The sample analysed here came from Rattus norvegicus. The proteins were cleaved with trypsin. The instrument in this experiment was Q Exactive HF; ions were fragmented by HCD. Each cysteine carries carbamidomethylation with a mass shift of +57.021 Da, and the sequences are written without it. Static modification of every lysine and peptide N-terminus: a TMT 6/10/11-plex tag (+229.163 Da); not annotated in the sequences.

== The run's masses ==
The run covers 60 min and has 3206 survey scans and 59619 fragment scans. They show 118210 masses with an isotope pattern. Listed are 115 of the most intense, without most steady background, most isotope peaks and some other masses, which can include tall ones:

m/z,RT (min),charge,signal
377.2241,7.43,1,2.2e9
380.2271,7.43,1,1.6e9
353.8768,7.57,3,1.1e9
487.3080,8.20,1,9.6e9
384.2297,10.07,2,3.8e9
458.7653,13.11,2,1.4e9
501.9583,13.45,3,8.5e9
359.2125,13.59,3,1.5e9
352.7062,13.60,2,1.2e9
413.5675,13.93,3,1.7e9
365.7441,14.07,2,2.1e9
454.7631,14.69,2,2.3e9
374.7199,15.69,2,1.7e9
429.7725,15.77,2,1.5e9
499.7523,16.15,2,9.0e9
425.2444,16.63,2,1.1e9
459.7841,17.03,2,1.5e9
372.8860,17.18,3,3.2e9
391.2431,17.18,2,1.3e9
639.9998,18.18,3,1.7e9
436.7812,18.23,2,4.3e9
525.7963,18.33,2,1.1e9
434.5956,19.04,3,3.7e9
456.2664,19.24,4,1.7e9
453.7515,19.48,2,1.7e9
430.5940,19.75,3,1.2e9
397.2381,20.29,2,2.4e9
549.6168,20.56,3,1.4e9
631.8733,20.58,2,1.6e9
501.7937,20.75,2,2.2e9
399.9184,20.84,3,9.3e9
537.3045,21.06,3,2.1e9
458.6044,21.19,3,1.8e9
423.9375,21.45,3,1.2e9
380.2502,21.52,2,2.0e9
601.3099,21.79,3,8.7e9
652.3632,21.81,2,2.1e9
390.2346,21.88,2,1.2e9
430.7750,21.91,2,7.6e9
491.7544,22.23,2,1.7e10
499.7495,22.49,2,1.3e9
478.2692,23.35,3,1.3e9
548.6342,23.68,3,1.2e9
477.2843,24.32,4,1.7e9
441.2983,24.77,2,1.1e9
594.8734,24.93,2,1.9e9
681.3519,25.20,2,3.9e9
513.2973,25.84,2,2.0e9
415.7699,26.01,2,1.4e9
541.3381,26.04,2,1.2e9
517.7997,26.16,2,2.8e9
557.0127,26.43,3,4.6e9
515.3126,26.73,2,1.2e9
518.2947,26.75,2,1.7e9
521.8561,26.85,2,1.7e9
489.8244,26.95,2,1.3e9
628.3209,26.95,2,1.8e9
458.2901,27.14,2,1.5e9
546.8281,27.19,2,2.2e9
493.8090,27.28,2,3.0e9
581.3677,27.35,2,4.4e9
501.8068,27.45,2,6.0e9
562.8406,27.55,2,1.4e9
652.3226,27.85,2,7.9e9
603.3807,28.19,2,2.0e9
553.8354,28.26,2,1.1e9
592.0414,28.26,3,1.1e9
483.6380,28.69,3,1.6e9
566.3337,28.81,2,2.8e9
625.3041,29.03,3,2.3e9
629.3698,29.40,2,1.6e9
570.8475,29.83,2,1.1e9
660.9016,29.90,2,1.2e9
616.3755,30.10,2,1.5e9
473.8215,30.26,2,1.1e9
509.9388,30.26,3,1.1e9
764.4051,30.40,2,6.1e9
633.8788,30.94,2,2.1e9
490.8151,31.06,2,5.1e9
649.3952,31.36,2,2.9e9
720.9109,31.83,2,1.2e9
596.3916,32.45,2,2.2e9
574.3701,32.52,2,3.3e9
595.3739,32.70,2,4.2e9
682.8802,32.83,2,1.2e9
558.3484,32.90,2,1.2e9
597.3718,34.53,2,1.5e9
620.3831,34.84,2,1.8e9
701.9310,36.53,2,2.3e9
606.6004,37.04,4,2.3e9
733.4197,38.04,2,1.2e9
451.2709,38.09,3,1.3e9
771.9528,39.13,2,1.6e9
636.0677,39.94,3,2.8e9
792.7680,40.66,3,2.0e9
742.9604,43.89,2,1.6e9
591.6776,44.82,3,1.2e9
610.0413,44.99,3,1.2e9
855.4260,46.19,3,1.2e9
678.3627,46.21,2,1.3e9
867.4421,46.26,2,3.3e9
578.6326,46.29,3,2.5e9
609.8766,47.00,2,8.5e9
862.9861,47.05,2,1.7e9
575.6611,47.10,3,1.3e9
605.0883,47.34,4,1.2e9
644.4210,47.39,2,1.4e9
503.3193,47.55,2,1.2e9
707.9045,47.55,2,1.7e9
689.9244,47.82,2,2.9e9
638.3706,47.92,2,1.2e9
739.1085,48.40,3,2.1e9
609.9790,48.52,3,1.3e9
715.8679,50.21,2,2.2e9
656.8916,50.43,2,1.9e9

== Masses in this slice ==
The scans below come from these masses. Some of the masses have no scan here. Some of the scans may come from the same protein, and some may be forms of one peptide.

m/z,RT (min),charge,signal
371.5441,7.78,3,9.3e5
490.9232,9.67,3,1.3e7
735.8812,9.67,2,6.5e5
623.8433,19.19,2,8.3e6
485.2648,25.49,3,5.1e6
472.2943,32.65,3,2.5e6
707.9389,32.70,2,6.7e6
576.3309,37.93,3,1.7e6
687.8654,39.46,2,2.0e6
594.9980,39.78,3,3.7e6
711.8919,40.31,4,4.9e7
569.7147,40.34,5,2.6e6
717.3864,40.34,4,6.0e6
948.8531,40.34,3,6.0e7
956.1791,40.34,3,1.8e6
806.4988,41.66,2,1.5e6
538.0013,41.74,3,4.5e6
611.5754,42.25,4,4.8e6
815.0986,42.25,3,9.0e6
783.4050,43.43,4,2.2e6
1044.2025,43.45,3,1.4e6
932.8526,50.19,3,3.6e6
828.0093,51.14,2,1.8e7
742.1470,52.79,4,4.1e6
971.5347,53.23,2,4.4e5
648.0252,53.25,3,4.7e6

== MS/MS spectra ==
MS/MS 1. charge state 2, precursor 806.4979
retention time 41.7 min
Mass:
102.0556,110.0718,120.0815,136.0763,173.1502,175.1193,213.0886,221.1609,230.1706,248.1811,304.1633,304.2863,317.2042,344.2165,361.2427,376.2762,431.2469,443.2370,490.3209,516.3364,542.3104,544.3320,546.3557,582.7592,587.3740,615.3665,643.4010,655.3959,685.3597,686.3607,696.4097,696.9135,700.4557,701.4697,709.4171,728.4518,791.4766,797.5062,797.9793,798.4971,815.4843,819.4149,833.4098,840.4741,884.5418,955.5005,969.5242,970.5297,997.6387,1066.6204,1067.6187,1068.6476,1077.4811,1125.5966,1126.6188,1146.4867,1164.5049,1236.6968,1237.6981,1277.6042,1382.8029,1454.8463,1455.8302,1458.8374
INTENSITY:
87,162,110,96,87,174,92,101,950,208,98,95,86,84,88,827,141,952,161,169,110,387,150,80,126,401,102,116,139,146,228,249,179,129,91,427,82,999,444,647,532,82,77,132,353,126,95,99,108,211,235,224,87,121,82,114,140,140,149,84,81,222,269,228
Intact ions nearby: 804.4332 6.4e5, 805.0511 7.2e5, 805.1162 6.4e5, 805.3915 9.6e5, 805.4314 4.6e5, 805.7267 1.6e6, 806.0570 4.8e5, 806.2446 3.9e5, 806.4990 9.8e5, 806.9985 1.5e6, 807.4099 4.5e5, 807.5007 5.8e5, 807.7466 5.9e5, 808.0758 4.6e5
Plausible peptides: {"SNLALSPPLNK": "99%"}
From: Intraflagellar transport protein 22 homolog (Ift22, Q5FVJ7)
Peak assignments:
376.2762	y1 +K
490.3209	y2 +N
700.4557	y4 +PL
797.5062	y5 +P
884.5418	y6 +S
997.6387	y7 +L
1068.6476	y8 +A
317.2042	b1 +S
431.2469	b2 +N
544.3320	b3 +L
615.3665	b4 +A
728.4518	b5 +L
815.4843	b6 +S
516.3364	a3
587.3740	a4
797.9793	p-NH3^2
230.1706	intact tag

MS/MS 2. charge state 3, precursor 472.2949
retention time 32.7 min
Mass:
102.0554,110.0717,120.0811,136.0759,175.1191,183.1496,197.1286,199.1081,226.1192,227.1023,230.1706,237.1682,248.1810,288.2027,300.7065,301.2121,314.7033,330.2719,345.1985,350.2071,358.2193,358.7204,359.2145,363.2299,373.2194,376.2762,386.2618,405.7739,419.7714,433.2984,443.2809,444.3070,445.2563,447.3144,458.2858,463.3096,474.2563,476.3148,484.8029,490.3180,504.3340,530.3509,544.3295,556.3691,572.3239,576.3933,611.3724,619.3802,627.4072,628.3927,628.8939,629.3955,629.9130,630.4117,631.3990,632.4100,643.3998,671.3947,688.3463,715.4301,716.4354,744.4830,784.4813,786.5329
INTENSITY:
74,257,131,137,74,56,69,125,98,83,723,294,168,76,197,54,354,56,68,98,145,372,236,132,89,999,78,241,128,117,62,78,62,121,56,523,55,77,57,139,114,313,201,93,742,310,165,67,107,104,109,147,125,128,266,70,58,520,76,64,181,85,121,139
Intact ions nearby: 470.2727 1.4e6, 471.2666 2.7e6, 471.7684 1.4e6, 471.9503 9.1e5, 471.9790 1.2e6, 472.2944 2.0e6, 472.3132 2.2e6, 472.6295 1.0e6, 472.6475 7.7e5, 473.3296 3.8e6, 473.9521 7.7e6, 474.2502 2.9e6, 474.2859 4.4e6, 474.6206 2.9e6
Plausible peptides: {"ENVVLTGPK": "99%"}
From: 3'-5' RNA helicase YTHDC2 (Ythdc2, A0A8I5ZKH1)
Peak assignments:
376.2762	y1 +K
237.1682	y2^2 +P
530.3509	y3 +G
631.3990	y4 +T
744.4830	y5 +L
359.2145	b1 +E
572.3239	b3 +NV
671.3947	b4 +V
784.4813	b5 +L
544.3295	a3
643.3998	a4
102.0554	imm E
230.1706	intact tag

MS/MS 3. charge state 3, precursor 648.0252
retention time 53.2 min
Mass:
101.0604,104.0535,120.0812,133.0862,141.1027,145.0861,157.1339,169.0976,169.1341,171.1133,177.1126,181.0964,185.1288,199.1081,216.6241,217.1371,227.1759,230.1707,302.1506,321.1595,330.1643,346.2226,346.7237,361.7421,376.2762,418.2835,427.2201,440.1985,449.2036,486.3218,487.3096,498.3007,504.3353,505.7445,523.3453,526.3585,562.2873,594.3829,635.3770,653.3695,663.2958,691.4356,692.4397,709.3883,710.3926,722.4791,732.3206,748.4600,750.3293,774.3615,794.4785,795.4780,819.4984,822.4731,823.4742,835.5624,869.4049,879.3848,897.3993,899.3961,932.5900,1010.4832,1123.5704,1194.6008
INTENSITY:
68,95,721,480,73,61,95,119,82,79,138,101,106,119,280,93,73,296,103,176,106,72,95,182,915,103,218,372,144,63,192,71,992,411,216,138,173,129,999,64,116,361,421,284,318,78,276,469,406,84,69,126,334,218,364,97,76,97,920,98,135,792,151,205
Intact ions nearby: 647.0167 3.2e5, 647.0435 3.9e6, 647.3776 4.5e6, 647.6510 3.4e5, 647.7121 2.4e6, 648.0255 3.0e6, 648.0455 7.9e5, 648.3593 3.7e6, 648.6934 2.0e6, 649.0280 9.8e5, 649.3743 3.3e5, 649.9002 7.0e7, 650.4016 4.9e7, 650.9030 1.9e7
Plausible peptides: {"ESGCSFLLALMQK": "99%"}
From: Calpain-1 catalytic subunit (Capn1, P97571)
Peak assignments:
376.2762	y1 +K
504.3353	y2 +Q
635.3770	y3 +M
748.4600	y4 +L
819.4984	y5 +A
932.5900	y6 +L
663.2958	b4
750.3293	b5 +S
897.3993	b6 +F
1010.4832	b7 +L
1123.5704	b8 +L
1194.6008	b9 +A
486.3218	y2-H2O
487.3096	y2-NH3
732.3206	b5-H2O
879.3848	b6-H2O
869.4049	a6
157.1339	int LA-CO
185.1288	int LA
227.1759	int LL
104.0535	imm M
120.0812	imm F
230.1707	intact tag

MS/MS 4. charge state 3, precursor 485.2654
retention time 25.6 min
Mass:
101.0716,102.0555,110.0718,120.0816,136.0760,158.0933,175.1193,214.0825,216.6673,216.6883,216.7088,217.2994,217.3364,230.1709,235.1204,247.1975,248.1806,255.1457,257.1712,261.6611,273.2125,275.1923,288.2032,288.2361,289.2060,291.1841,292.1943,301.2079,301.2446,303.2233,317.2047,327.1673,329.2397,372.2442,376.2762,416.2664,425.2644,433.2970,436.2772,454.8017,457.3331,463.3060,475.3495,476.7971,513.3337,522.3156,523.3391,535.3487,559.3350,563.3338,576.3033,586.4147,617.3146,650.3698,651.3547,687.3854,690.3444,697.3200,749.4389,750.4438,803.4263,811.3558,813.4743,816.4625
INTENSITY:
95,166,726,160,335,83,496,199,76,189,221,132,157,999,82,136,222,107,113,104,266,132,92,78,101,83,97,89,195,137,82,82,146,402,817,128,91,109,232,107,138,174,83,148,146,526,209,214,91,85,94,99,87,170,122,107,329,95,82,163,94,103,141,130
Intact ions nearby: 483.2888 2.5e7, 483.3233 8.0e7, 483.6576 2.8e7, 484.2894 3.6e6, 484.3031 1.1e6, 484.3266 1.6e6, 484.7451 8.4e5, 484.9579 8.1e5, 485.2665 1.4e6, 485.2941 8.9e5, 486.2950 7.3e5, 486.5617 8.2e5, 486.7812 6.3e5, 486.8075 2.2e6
Plausible peptides: {"VSCNLEPHLR": "99%"}
From: Zinc finger (CCCH type), RNA binding motif and serine/arginine rich 2 (Zrsr2, D3ZHQ8)
Peak assignments:
175.1193	y1 +R
288.2032	y2 +L
425.2644	y3 +H
522.3156	y4 +P
261.6611	y4^2
651.3547	y5 +E
329.2397	b1 +V
416.2664	b2 +S
576.3033	b3 +C
690.3444	b4 +N
803.4263	b5 +L
158.0933	y1-NH3
301.2446	a1
102.0555	imm E
110.0718	imm H
230.1709	intact tag

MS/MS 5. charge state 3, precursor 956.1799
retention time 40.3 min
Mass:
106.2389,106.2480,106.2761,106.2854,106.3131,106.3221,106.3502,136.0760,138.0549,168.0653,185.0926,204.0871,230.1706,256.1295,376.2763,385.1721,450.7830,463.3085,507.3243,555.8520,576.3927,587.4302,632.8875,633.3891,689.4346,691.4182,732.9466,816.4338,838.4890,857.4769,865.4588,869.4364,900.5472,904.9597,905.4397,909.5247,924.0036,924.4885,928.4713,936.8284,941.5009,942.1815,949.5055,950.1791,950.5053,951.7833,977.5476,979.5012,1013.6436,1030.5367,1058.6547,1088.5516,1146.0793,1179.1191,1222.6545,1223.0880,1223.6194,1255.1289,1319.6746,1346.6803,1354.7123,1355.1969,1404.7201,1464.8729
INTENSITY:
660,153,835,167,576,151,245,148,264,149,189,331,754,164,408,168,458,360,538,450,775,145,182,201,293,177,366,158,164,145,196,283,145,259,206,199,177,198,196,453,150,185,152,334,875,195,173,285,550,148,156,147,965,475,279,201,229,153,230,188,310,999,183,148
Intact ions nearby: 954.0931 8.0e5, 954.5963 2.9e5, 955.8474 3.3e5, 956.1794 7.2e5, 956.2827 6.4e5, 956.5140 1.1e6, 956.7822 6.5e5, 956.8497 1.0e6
Plausible peptides: {"KQTIENSQGAYQEAFDISK, carrying a sodium ion in place of a proton (+21.982 Da) at an undetermined site": "40%"}
From: 14-3-3 protein theta (Ywhaq, P68255), if the peptide is right
Peak assignments:
376.2763	y1 +K
463.3085	y2 +S
576.3927	y3 +I
691.4182	y4 +D
838.4890	y5 +F
909.5247	y6 +A
587.4302	b1 +K
979.5012	b13^2
1088.5516	b15^2 +AF
1146.0793	b16^2 +D
950.1791	p-H2O^3
950.5053	p-NH3^3
136.0760	imm Y
230.1706	intact tag

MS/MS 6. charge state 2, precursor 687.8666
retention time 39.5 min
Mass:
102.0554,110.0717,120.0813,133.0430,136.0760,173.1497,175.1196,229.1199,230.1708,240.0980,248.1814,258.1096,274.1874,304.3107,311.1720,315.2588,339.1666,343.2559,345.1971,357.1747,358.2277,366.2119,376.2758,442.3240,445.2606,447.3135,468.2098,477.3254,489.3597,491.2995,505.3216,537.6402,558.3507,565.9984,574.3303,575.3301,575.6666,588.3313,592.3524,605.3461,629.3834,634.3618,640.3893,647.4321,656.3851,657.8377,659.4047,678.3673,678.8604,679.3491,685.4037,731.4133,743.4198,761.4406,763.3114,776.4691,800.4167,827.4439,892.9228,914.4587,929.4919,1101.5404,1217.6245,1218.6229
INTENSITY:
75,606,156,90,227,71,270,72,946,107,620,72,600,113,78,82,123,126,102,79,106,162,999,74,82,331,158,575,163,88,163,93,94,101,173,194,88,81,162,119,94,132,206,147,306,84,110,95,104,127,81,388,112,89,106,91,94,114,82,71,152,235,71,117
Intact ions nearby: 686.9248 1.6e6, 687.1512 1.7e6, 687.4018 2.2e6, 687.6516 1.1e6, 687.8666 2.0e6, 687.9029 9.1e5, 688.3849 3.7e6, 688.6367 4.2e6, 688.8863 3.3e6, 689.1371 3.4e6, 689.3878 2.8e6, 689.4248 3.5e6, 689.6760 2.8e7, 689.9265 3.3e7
Plausible peptides: {"IVNEWDDVR": "90%"}
From: Ecotropic viral integration site 5 (Evi5, A0A8I5ZM01)
Peak assignments:
175.1196	y1 +R
274.1874	y2 +V
343.2559	b1 +I
442.3240	b2 +V
685.4037	b4 +NE
1101.5404	b7 +WDD
315.2588	a1
678.8604	p-H2O^2
679.3491	p-NH3^2
102.0554	imm E
230.1708	intact tag

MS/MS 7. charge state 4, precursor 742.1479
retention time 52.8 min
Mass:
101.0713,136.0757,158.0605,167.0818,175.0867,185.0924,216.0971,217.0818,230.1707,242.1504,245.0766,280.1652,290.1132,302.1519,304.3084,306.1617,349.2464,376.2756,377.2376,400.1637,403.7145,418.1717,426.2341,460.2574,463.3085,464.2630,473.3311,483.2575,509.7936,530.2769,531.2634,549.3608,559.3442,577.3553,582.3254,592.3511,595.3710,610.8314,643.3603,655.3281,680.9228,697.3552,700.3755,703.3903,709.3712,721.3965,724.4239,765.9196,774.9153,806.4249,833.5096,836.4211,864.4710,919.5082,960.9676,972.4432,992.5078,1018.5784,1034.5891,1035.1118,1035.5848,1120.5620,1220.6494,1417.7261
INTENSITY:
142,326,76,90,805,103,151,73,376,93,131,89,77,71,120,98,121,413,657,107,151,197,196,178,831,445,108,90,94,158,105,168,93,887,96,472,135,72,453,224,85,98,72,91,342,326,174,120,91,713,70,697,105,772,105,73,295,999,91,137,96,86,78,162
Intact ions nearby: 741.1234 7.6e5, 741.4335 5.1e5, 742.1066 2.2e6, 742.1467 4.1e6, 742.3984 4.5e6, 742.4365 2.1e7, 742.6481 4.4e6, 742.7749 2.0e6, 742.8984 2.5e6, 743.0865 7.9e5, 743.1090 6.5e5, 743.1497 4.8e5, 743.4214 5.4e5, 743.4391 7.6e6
Plausible peptides: unknown

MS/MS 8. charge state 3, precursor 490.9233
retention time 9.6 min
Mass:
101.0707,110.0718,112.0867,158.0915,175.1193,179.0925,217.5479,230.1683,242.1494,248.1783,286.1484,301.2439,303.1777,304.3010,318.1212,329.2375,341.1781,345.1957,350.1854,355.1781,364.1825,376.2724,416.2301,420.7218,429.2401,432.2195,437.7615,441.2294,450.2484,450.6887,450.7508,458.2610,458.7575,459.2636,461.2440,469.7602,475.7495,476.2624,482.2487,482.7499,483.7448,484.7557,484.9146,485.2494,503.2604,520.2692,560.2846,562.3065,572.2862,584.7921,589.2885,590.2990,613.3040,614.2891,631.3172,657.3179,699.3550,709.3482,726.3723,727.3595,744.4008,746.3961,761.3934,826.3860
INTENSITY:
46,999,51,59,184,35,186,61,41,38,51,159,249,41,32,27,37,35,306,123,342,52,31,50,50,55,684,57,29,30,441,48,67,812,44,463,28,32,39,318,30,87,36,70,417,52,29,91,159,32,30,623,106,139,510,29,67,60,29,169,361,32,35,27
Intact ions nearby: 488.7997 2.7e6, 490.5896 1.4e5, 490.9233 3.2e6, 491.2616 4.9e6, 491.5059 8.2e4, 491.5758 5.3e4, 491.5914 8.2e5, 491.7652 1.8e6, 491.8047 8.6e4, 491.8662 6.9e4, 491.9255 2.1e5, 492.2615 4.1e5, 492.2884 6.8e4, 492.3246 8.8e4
Plausible peptides: {"DASSHLQAEQR": "99%"}
From: Similar to SUN2 (Predicted), isoform CRA_a (Sun2, A6HST7)
Peak assignments:
175.1193	y1 +R
303.1777	y2 +Q
432.2195	y3 +E
631.3172	y5 +QA
744.4008	y6 +L
441.2294	y7^2 +H
345.1957	b1 +D
416.2301	b2 +A
503.2604	b3 +S
590.2990	b4 +S
727.3595	b5 +H
364.1825	b5^2
420.7218	b6^2 +L
484.7557	b7^2 +Q
520.2692	b8^2 +A
584.7921	b9^2 +E
158.0915	y1-NH3
286.1484	y2-NH3
613.3040	y5-H2O
614.2891	y5-NH3
572.2862	b4-H2O
709.3482	b5-H2O
355.1781	b5-H2O^2
475.7495	b7-H2O^2
562.3065	a4
484.9146	p-H2O^3
485.2494	p-NH3^3
242.1494	int LQ
450.2484	int HLQA
101.0707	imm Q
110.0718	imm H
112.0867	imm R-NH3
230.1683	intact tag

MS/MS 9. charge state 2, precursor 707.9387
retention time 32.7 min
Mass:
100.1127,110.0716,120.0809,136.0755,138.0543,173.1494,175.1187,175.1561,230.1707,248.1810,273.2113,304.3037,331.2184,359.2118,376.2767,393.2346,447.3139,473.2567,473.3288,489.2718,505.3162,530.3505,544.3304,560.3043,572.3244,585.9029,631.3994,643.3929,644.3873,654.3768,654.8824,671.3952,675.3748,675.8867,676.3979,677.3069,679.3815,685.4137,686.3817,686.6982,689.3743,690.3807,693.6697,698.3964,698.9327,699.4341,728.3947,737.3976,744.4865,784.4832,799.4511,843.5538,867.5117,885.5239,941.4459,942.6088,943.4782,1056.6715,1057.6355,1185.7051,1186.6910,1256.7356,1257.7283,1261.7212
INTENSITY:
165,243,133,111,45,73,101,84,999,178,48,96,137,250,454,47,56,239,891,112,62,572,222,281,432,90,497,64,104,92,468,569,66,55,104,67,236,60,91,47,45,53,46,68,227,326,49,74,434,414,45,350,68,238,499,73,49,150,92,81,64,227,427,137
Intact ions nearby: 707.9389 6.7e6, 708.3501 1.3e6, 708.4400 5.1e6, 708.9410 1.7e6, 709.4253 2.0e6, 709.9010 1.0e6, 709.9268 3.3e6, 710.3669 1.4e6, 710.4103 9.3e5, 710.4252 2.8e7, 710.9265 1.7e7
Same neutral mass as scan 2, in a different charge state and at about the same time. The peaks in common include scan 2's b1, b3, b4, b5, y1, y3, y4 and y5.
Plausible peptides: {"ENVVLTGPK": "99%"}
From: 3'-5' RNA helicase YTHDC2 (Ythdc2, A0A8I5ZKH1)
Peak assignments:
376.2767	y1 +K
473.3288	y2 +P
530.3505	y3 +G
631.3994	y4 +T
744.4865	y5 +L
843.5538	y6 +V
942.6088	y7 +V
1056.6715	y8 +N
359.2118	b1 +E
473.2567	b2 +N
572.3244	b3 +V
671.3952	b4 +V
784.4832	b5 +L
885.5239	b6 +T
867.5117	b6-H2O
331.2184	a1
544.3304	a3
698.9327	p-H2O^2
699.4341	p-NH3^2
230.1707	intact tag

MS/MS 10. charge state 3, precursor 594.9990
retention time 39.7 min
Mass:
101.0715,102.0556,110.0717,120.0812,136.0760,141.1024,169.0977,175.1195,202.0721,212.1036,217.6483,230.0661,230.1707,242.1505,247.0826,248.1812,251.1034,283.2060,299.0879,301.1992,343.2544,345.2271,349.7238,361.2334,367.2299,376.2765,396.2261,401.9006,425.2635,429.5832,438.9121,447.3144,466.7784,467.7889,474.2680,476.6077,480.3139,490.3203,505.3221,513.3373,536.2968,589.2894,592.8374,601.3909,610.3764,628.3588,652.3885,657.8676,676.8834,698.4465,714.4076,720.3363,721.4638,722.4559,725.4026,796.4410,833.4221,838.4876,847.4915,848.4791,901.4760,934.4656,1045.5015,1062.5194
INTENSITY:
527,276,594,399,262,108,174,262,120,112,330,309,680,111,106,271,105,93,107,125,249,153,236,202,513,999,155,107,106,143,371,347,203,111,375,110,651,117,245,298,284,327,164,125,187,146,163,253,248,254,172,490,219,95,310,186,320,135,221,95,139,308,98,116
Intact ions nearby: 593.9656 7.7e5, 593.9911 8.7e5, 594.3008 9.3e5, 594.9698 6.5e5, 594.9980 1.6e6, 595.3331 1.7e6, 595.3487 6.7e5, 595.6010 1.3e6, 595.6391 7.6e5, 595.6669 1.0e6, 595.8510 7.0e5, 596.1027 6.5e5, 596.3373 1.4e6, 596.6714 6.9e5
Plausible peptides: {"HILQQTLMDEGLR": "99%"}
From: Ngfi-A binding protein 2, isoform CRA_a (Nab2, A6HQW5)
Peak assignments:
175.1195	y1 +R
345.2271	y3 +GL
474.2680	y4 +E
589.2894	y5 +D
720.3363	y6 +M
833.4221	y7 +L
934.4656	y8 +T
1062.5194	y9 +Q
367.2299	b1 +H
480.3139	b2 +I
721.4638	b4 +LQ
361.2334	b4^2
425.2635	b5^2 +Q
1045.5015	y9-NH3
466.7784	b6-H2O^2
101.0715	imm Q
102.0556	imm E
110.0717	imm H
230.1707	intact tag

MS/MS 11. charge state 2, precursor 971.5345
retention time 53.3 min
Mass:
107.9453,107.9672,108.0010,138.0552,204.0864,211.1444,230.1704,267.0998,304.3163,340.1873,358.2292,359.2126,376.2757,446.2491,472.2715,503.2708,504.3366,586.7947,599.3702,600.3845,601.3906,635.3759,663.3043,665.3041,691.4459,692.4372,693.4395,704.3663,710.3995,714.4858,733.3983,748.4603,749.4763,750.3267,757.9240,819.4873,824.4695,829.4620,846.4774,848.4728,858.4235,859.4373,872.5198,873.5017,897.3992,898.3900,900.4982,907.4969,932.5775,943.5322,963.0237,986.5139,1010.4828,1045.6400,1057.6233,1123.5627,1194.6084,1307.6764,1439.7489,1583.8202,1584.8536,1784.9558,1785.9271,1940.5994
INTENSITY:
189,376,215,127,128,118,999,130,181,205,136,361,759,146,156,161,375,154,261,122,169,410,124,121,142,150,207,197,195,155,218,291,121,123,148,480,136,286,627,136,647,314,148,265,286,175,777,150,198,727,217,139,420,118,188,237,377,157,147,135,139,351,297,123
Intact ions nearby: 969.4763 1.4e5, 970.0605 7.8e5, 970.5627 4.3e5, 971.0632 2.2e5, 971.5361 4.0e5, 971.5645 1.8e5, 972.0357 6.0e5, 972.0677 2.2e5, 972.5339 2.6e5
The same neutral mass as scan 3, at another charge and at about the same time. Recurring here: scan 3's b8, b9, y1, y2, y3, y4, y5 and y6.
Plausible peptides: {"ESGCSFLLALMQK": "99%"}
From: Calpain-1 catalytic subunit (Capn1, P97571)
Peak assignments:
376.2757	y1 +K
504.3366	y2 +Q
635.3759	y3 +M
748.4603	y4 +L
819.4873	y5 +A
932.5775	y6 +L
1583.8202	y12
359.2126	b1 +E
446.2491	b2 +S
503.2708	b3 +G
663.3043	b4 +C
750.3267	b5 +S
897.3992	b6 +F
1010.4828	b7 +L
1123.5627	b8 +L
1194.6084	b9 +A
1307.6764	b10 +L
963.0237	p-NH3^2
230.1704	intact tag

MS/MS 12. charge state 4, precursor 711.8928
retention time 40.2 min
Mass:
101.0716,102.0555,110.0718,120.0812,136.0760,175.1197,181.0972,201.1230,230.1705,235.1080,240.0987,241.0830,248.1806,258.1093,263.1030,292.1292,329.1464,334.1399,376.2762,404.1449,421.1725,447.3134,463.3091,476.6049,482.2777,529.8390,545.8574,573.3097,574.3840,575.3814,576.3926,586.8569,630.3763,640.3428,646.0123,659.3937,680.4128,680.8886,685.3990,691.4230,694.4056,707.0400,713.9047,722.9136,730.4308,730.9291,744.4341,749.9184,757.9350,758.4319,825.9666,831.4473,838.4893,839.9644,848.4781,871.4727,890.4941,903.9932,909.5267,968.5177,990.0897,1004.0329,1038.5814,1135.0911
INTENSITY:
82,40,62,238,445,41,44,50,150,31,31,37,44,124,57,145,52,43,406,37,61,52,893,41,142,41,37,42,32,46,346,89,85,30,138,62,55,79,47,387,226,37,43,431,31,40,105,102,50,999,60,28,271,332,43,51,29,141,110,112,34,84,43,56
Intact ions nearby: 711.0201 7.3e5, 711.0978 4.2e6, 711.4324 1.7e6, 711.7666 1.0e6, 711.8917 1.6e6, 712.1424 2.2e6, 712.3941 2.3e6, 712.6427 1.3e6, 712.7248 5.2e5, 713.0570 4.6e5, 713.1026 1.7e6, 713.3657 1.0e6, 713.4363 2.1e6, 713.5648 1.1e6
Plausible peptides: {"KQTIENSQGAYQEAFDISK": "99%"}
From: 14-3-3 protein theta (Ywhaq, P68255)
Peak assignments:
376.2762	y1 +K
463.3091	y2 +S
576.3926	y3 +I
691.4230	y4 +D
838.4893	y5 +F
909.5267	y6 +A
529.8390	b5^2
586.8569	b6^2 +N
630.3763	b7^2 +S
694.4056	b8^2 +Q
722.9136	b9^2 +G
758.4319	b10^2 +A
839.9644	b11^2 +Y
903.9932	b12^2 +Q
968.5177	b13^2 +E
1004.0329	b14^2 +A
1135.0911	b16^2 +FD
685.3990	b8-H2O^2
713.9047	b9-H2O^2
749.9184	b10-NH3^2
831.4473	b11-NH3^2
201.1230	int IS
235.1080	int AY
240.0987	int QE-H2O
258.1093	int QE
263.1030	int FD
292.1292	int YQ
329.1464	int QEA
334.1399	int AFD
421.1725	int YQE
101.0716	imm Q
102.0555	imm E
120.0812	imm F
136.0760	imm Y
230.1705	intact tag

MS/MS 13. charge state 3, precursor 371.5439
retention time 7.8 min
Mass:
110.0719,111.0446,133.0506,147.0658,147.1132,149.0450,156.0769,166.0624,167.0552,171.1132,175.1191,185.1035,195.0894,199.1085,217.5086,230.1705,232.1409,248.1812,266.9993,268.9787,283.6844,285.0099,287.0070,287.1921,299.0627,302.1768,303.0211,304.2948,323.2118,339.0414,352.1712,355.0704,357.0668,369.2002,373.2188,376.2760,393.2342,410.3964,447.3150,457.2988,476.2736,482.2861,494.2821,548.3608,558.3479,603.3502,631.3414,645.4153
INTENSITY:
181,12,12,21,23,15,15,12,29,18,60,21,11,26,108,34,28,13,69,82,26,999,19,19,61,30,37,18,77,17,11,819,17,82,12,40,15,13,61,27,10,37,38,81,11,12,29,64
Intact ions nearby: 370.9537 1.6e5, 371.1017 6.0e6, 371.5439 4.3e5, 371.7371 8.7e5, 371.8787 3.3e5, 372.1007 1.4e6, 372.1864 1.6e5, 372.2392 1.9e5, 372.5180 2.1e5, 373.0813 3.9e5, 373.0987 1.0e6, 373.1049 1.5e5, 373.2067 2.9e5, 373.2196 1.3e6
Plausible peptides: {"YTHLHGR": "99%"}
From: Valine--tRNA ligase, mitochondrial (Vars2, Q6MG21)
Peak assignments:
175.1191	y1 +R
232.1409	y2 +G
369.2002	y3 +H
185.1035	y3^2
482.2861	y4 +L
393.2342	b1 +Y
494.2821	b2 +T
631.3414	b3 +H
352.1712	y3-NH3
476.2736	b2-H2O
603.3502	a3
110.0719	imm H
230.1705	intact tag

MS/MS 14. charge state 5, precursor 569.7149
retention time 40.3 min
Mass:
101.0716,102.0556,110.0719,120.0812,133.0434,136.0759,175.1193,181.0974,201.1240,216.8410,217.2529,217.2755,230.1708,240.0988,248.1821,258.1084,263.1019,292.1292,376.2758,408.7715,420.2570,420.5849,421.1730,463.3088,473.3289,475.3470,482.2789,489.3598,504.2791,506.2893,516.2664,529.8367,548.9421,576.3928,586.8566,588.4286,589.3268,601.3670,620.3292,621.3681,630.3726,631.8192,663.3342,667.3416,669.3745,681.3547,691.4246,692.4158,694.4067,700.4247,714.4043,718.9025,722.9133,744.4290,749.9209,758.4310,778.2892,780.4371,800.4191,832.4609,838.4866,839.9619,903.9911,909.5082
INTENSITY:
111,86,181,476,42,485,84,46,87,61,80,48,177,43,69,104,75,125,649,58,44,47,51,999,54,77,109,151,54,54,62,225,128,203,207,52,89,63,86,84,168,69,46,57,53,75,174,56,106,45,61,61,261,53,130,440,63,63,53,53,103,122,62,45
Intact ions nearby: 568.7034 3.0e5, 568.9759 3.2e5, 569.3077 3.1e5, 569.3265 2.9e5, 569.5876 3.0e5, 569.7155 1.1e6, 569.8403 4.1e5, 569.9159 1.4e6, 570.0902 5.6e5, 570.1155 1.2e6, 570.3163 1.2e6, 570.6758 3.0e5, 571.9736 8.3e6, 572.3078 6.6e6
The same neutral mass as scan 12, in a different charge state and at about the same time. Shared peaks include scan 12's b10^2, b11^2, b12^2, y1, y2, y3, y4 and y5.
Plausible peptides: {"KQTIENSQGAYQEAFDISK": "99%"}
From: 14-3-3 protein theta (Ywhaq, P68255)
Peak assignments:
376.2758	y1 +K
463.3088	y2 +S
576.3928	y3 +I
691.4246	y4 +D
838.4866	y5 +F
408.7715	b3^2 +KQT
529.8367	b5^2 +IE
586.8566	b6^2 +N
630.3726	b7^2 +S
694.4067	b8^2 +Q
722.9133	b9^2 +G
758.4310	b10^2 +A
839.9619	b11^2 +Y
903.9911	b12^2 +Q
621.3681	b7-H2O^2
714.4043	b9-NH3^2
749.9209	b10-NH3^2
201.1240	int IS
240.0988	int QE-H2O
258.1084	int QE
263.1019	int FD
292.1292	int YQ
421.1730	int YQE
101.0716	imm Q
102.0556	imm E
120.0812	imm F
136.0759	imm Y
230.1708	intact tag

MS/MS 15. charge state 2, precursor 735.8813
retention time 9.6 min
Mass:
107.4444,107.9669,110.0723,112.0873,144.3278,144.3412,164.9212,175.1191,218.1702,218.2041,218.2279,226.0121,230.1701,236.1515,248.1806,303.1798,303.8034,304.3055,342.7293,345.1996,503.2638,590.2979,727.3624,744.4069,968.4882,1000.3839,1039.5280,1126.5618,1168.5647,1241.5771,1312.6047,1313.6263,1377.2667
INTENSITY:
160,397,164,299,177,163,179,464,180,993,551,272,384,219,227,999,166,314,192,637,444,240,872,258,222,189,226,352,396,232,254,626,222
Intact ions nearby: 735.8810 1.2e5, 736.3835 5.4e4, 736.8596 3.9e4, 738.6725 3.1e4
The same neutral mass as scan 8, in a different charge state and at about the same time. Shared peaks include scan 8's b1, b3, b4, b5, y1, y2 and y6.
Plausible peptides: {"DASSHLQAEQR": "99%"}
From: Similar to SUN2 (Predicted), isoform CRA_a (Sun2, A6HST7)
Peak assignments:
175.1191	y1 +R
303.1798	y2 +Q
744.4069	y6
1126.5618	y10
345.1996	b1 +D
503.2638	b3 +AS
590.2979	b4 +S
727.3624	b5 +H
968.4882	b7 +LQ
1039.5280	b8 +A
1168.5647	b9 +E
110.0723	imm H
112.0873	imm R-NH3
230.1701	intact tag

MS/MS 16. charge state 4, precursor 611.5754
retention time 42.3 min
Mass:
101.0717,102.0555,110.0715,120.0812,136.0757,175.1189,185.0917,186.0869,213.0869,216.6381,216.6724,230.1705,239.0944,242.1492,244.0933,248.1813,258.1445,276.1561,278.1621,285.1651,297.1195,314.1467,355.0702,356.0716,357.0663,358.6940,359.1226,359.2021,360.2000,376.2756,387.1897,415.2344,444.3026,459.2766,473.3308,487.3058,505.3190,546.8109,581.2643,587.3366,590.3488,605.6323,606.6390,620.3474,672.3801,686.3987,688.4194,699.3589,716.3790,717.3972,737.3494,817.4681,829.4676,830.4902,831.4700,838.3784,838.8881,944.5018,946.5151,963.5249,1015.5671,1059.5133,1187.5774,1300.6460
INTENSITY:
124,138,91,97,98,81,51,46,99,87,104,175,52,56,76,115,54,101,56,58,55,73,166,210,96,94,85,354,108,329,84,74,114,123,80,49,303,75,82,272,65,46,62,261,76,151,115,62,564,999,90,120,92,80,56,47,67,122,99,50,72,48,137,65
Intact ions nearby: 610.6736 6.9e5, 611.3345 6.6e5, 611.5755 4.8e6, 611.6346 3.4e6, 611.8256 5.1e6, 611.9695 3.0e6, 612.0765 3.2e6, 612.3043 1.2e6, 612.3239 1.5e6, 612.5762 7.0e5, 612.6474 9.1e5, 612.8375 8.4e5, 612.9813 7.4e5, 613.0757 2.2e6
Plausible peptides: {"AGTQELDDQIQANLPDEK": "99%"}
From: Calpain-1 catalytic subunit (Capn1, P97571)
Peak assignments:
376.2756	y1 +K
505.3190	y2 +E
620.3474	y3 +D
717.3972	y4 +P
359.2021	y4^2
830.4902	y5 +L
1015.5671	y7 +AN
459.2766	b3 +AGT
587.3366	b4 +Q
716.3790	b5 +E
829.4676	b6 +L
944.5018	b7 +D
1059.5133	b8 +D
1187.5774	b9 +Q
1300.6460	b10 +I
487.3058	y2-H2O
699.3589	b5-NH3
185.0917	int PD-CO
186.0869	int AN
213.0869	int PD
242.1492	int QI
244.0933	int DQ
314.1467	int QAN
359.1226	int DDQ
101.0717	imm Q
102.0555	imm E
230.1705	intact tag

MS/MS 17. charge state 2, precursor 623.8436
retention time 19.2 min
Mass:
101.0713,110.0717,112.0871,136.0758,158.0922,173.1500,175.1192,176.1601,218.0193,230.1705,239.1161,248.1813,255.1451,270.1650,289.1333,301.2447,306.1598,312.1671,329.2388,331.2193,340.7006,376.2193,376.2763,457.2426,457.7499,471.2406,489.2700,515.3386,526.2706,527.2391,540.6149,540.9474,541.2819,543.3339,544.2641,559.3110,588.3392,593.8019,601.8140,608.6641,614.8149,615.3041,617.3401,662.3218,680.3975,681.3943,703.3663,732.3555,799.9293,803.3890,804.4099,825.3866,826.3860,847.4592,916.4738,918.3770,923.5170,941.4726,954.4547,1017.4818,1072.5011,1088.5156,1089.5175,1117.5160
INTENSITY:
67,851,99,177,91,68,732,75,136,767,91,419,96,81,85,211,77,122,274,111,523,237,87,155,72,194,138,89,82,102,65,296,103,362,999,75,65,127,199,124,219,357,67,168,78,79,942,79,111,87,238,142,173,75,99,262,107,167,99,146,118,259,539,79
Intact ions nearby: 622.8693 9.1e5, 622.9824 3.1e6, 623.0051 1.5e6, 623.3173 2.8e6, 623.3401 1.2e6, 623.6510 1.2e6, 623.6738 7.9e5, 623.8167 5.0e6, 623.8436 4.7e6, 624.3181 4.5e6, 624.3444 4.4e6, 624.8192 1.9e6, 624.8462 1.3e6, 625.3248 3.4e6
Plausible peptides: {"TLATCAAGPR": "90%"}
From: Zinc finger protein 516 (Zfp516, A0ABK0LHI7)
Peak assignments:
175.1192	y1 +R
732.3555	y7
803.3890	y8 +A
916.4738	y9 +L
331.2193	b1 +T
515.3386	b3 +LA
847.4592	b6 +TCA
158.0922	y1-NH3
255.1451	y2-NH3
312.1671	y3-NH3
112.0871	imm R-NH3
230.1705	intact tag

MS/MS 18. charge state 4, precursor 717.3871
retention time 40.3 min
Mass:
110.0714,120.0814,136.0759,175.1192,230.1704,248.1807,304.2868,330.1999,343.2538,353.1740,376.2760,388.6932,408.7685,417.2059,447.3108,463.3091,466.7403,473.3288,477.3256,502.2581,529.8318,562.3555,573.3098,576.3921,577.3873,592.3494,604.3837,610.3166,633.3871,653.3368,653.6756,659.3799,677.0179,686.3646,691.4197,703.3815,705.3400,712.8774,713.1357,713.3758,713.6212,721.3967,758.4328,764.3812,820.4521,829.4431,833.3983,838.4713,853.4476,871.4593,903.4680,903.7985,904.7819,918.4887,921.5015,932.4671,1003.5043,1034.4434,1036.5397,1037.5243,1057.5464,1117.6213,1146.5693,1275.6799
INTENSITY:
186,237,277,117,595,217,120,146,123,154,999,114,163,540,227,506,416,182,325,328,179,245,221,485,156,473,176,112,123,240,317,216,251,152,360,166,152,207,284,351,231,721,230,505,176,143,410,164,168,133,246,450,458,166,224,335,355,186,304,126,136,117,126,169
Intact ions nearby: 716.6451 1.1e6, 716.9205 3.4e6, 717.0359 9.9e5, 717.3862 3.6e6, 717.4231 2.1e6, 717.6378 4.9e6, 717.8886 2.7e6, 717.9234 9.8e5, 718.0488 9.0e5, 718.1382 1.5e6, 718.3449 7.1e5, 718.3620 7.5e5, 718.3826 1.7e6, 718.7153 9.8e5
Plausible peptides: {"KQTIENSQGAYQEAFDISK and a sodium ion in place of a proton (+21.982 Da), position not fixed by the fragments": "40%"}
From: 14-3-3 protein theta (Ywhaq, P68255), if the peptide is right
Peak assignments:
376.2760	y1 +K
463.3091	y2 +S
576.3921	y3 +I
691.4197	y4 +D
408.7685	b3^2 +KQT
529.8318	b5^2 +IE
758.4328	b10^2
712.8774	p-H2O^4
713.1357	p-NH3^4
120.0814	imm F
136.0759	imm Y
230.1704	intact tag

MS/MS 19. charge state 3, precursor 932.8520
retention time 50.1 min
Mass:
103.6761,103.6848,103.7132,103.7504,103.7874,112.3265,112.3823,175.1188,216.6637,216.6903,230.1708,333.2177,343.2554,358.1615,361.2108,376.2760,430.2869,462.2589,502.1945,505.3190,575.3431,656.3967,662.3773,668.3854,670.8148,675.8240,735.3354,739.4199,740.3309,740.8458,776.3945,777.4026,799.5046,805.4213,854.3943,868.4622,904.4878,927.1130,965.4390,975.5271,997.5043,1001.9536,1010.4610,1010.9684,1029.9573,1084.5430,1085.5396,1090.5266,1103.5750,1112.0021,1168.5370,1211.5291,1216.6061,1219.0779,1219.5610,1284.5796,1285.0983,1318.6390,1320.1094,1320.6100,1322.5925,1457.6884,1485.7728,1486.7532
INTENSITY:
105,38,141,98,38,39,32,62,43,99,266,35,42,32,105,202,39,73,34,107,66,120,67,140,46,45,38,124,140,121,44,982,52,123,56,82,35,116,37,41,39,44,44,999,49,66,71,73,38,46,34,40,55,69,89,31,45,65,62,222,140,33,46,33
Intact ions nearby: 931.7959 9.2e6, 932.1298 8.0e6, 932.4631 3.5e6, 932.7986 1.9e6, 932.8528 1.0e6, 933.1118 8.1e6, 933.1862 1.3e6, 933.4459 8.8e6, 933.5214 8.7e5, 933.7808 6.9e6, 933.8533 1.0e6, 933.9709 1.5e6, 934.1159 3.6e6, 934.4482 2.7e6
Plausible peptides: {"LSPCVPAKPPLAEFEEGLLDR": "30%"}
From: Ngfi-A binding protein 2, isoform CRA_a (Nab2, A6HQW5), if the peptide is right
Peak assignments:
175.1188	y1 +R
1485.7728	y13
343.2554	b1 +L
430.2869	b2 +S
656.3967	b8^2
230.1708	intact tag

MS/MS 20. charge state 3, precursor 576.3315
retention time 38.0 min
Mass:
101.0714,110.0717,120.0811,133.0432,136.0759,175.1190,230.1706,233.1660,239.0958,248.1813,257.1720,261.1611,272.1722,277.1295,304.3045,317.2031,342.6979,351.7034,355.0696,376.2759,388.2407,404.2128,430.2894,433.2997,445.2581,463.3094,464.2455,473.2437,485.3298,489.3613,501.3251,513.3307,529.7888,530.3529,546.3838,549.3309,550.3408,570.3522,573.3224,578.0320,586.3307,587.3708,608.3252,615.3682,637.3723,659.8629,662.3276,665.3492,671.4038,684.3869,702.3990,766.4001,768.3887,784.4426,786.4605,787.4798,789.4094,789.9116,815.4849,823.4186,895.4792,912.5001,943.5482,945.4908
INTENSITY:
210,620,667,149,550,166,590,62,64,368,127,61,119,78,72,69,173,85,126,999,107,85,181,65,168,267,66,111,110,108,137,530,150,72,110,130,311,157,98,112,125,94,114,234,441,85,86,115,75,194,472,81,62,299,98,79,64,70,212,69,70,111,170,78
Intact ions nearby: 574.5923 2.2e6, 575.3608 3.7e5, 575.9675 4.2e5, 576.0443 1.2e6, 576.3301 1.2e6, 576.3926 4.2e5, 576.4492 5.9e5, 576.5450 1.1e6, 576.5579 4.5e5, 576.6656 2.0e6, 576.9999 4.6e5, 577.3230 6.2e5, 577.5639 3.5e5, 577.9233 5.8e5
Plausible peptides: {"SAINSLQFSSSK": "99%"}
From: Cell cycle checkpoint protein RAD17 (Rad17, E9PTL1)
Peak assignments:
376.2759	y1 +K
463.3094	y2 +S
550.3408	y3 +S
637.3723	y4 +S
784.4426	y5 +F
912.5001	y6 +Q
317.2031	b1 +S
388.2407	b2 +A
501.3251	b3 +I
615.3682	b4 +N
702.3990	b5 +S
815.4849	b6 +L
943.5482	b7 +Q
895.4792	y6-NH3
684.3869	b5-H2O
587.3708	a4
101.0714	imm Q
120.0811	imm F
230.1706	intact tag

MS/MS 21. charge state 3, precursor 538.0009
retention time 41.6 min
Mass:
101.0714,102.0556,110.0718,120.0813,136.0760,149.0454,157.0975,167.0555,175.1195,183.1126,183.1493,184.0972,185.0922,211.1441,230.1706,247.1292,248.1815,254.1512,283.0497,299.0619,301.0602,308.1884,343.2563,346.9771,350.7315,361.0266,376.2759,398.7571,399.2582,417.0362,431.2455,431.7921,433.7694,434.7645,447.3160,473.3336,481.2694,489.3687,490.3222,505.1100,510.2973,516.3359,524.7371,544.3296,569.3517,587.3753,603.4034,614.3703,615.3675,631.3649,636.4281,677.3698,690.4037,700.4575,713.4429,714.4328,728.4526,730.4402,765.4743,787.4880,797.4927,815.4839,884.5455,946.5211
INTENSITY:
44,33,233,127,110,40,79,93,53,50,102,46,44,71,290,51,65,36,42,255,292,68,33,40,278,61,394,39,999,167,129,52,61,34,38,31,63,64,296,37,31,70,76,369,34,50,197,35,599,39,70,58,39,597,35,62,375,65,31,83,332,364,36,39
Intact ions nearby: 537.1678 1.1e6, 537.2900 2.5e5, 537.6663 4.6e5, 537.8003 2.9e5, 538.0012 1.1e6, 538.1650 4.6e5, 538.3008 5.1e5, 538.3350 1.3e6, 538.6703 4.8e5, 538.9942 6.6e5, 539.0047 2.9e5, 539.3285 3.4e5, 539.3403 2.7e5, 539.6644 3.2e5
The same neutral mass as scan 1, in a different charge state and at about the same time. Recurring here: scan 1's b3, b4, b5, b6, y1, y2, y4 and y6.
Plausible peptides: {"SNLALSPPLNK": "99%"}
From: Intraflagellar transport protein 22 homolog (Ift22, Q5FVJ7)
Peak assignments:
376.2759	y1 +K
490.3222	y2 +N
603.4034	y3 +L
700.4575	y4 +P
350.7315	y4^2
399.2582	y5^2 +P
884.5455	y6 +S
431.2455	b2 +SN
544.3296	b3 +L
615.3675	b4 +A
728.4526	b5 +L
815.4839	b6 +S
433.7694	y6-H2O^2
516.3359	a3
587.3753	a4
787.4880	a6
157.0975	int SP-CO
183.1493	int PL-CO
185.0922	int SP
211.1441	int PL
230.1706	intact tag

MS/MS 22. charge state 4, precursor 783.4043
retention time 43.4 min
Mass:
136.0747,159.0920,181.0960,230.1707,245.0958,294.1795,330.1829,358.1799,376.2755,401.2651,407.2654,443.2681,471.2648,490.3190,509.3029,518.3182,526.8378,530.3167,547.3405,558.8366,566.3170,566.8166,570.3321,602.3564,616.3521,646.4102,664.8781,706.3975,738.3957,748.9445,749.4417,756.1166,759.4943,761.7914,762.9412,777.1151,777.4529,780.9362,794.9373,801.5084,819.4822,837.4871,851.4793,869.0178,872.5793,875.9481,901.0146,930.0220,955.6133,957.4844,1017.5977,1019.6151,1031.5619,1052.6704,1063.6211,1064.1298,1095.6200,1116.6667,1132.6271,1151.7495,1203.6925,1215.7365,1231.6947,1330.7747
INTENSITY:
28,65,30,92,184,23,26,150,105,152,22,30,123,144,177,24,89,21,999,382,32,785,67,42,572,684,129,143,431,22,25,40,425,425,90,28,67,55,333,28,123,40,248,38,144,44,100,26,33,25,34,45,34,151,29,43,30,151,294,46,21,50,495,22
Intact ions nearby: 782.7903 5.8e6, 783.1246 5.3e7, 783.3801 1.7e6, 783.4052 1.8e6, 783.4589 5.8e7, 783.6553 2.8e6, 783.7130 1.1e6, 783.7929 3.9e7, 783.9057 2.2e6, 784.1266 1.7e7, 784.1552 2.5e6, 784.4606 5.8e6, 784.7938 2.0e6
Plausible peptides: {"QQTTLTEWYSAQENTFKPESQR": "60%"}
From: 3'-5' RNA helicase YTHDC2 (Ythdc2, A0A8I5ZKH1), if the peptide is right
Peak assignments:
875.9481	y13^2
957.4844	y14^2 +Y
1031.5619	b7
136.0747	imm Y
159.0920	imm W
230.1707	intact tag
Likely co-fragmented peptide: VKDTDDVPM(ox)ILVGNK, charge 3, m/z 783.12; its peaks: y1 376.2755, y2 490.3190, y3 547.3405, y4 646.4102, y5 759.4943, y6 872.5793, b5 1017.5977, y7 1019.6151, y8 1116.6667, b6 1132.6271, y9 1215.7365, b7 1231.6947

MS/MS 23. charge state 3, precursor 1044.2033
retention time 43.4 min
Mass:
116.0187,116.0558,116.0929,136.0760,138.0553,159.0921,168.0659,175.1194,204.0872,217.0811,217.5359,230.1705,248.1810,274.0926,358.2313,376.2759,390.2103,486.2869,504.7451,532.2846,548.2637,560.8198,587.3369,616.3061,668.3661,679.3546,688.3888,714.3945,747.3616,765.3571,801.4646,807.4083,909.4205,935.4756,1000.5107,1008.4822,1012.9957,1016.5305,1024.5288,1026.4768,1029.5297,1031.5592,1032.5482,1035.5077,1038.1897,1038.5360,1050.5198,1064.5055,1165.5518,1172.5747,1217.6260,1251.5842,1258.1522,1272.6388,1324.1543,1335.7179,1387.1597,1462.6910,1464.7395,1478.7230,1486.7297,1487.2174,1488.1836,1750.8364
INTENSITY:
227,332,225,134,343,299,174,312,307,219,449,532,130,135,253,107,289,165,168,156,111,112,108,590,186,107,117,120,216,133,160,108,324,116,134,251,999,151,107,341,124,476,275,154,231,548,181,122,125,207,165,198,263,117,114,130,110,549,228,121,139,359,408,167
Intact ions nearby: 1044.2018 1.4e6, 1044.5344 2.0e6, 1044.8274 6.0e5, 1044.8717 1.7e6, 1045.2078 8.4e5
Plausible peptides: {"QQTTLTEWYSAQENTFKPESQR": "99%"}
From: 3'-5' RNA helicase YTHDC2 (Ythdc2, A0A8I5ZKH1)
Peak assignments:
175.1194	y1 +R
390.2103	y3 +SQ
616.3061	y5 +PE
560.8198	y7^2 +FK
1335.7179	y9 +NT
668.3661	y9^2
1464.7395	y10 +E
1050.5198	y15^2
1165.5518	y17^2 +TE
1272.6388	y19^2 +TL
1387.1597	y21^2 +QT
358.2313	b1 +Q
486.2869	b2 +Q
587.3369	b3 +T
688.3888	b4 +T
801.4646	b5 +L
1031.5592	b7 +TE
1217.6260	b8 +W
1258.1522	b17^2
1478.7230	b21^2
1038.1897	p-H2O^3
1038.5360	p-NH3^3
136.0760	imm Y
159.0921	imm W
230.1705	intact tag
Likely co-fragmented peptide: GESFDSGVSSSIGTEPDSVEQQFGAGATR, charge 3, m/z 1044.49; its peaks: y6 532.2846, y7 679.3546, y8 807.4083, b7 909.4205, y9 935.4756, b8 1008.4822, y14 1462.6910

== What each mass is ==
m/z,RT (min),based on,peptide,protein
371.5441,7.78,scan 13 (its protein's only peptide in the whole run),YTHLHGR,Vars2 (rests on one peptide)
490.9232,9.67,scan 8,DASSHLQAEQR,Sun2
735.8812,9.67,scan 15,DASSHLQAEQR,Sun2
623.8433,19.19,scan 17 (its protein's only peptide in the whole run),TLATCAAGPR,Zfp516 (rests on one peptide)
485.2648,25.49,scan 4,VSCNLEPHLR,Zrsr2
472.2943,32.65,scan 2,ENVVLTGPK,Ythdc2
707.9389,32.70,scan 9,ENVVLTGPK,Ythdc2
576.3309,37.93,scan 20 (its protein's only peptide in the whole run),SAINSLQFSSSK,Rad17 (rests on one peptide)
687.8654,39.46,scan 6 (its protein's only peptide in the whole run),IVNEWDDVR,Evi5 (rests on one peptide)
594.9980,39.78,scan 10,HILQQTLMDEGLR,Nab2
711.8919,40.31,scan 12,KQTIENSQGAYQEAFDISK,Ywhaq
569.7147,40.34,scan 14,KQTIENSQGAYQEAFDISK,Ywhaq
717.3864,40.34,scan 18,KQTIENSQGAYQEAFDISK + a sodium ion in place of a proton (+21.982 Da) (site open) (only a guess),"Ywhaq, if the peptide is right"
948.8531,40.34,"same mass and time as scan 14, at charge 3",KQTIENSQGAYQEAFDISK,Ywhaq
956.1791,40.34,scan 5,"KQTIENSQGAYQEAFDISK, carrying a sodium ion in place of a proton (+21.982 Da) at an undetermined site (only a guess)","Ywhaq, if the peptide is right"
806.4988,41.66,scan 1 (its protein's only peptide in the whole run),SNLALSPPLNK,Ift22 (rests on one peptide)
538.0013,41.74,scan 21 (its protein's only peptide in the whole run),SNLALSPPLNK,Ift22 (rests on one peptide)
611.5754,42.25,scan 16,AGTQELDDQIQANLPDEK,Capn1
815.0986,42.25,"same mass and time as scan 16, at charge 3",AGTQELDDQIQANLPDEK,Capn1
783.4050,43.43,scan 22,QQTTLTEWYSAQENTFKPESQR (uncertain),"Ythdc2, if the peptide is right"
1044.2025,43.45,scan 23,QQTTLTEWYSAQENTFKPESQR,Ythdc2
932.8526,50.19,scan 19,LSPCVPAKPPLAEFEEGLLDR (only a guess),"Nab2, if the peptide is right"
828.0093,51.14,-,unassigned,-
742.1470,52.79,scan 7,unassigned,-
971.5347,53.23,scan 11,ESGCSFLLALMQK,Capn1
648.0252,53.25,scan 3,ESGCSFLLALMQK,Capn1

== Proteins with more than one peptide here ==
- Scans 2, 9 and 23: 2 peptides of 3'-5' RNA helicase YTHDC2 (Ythdc2, A0A8I5ZKH1). These scans cover residues 411-432 and 993-1001 of its 1434 residues. Scan 22 may belong here too.
- Scans 3, 11 and 16: 2 peptides of Calpain-1 catalytic subunit (Capn1, P97571). These scans cover residues 414-426 and 518-535 of its 713 residues.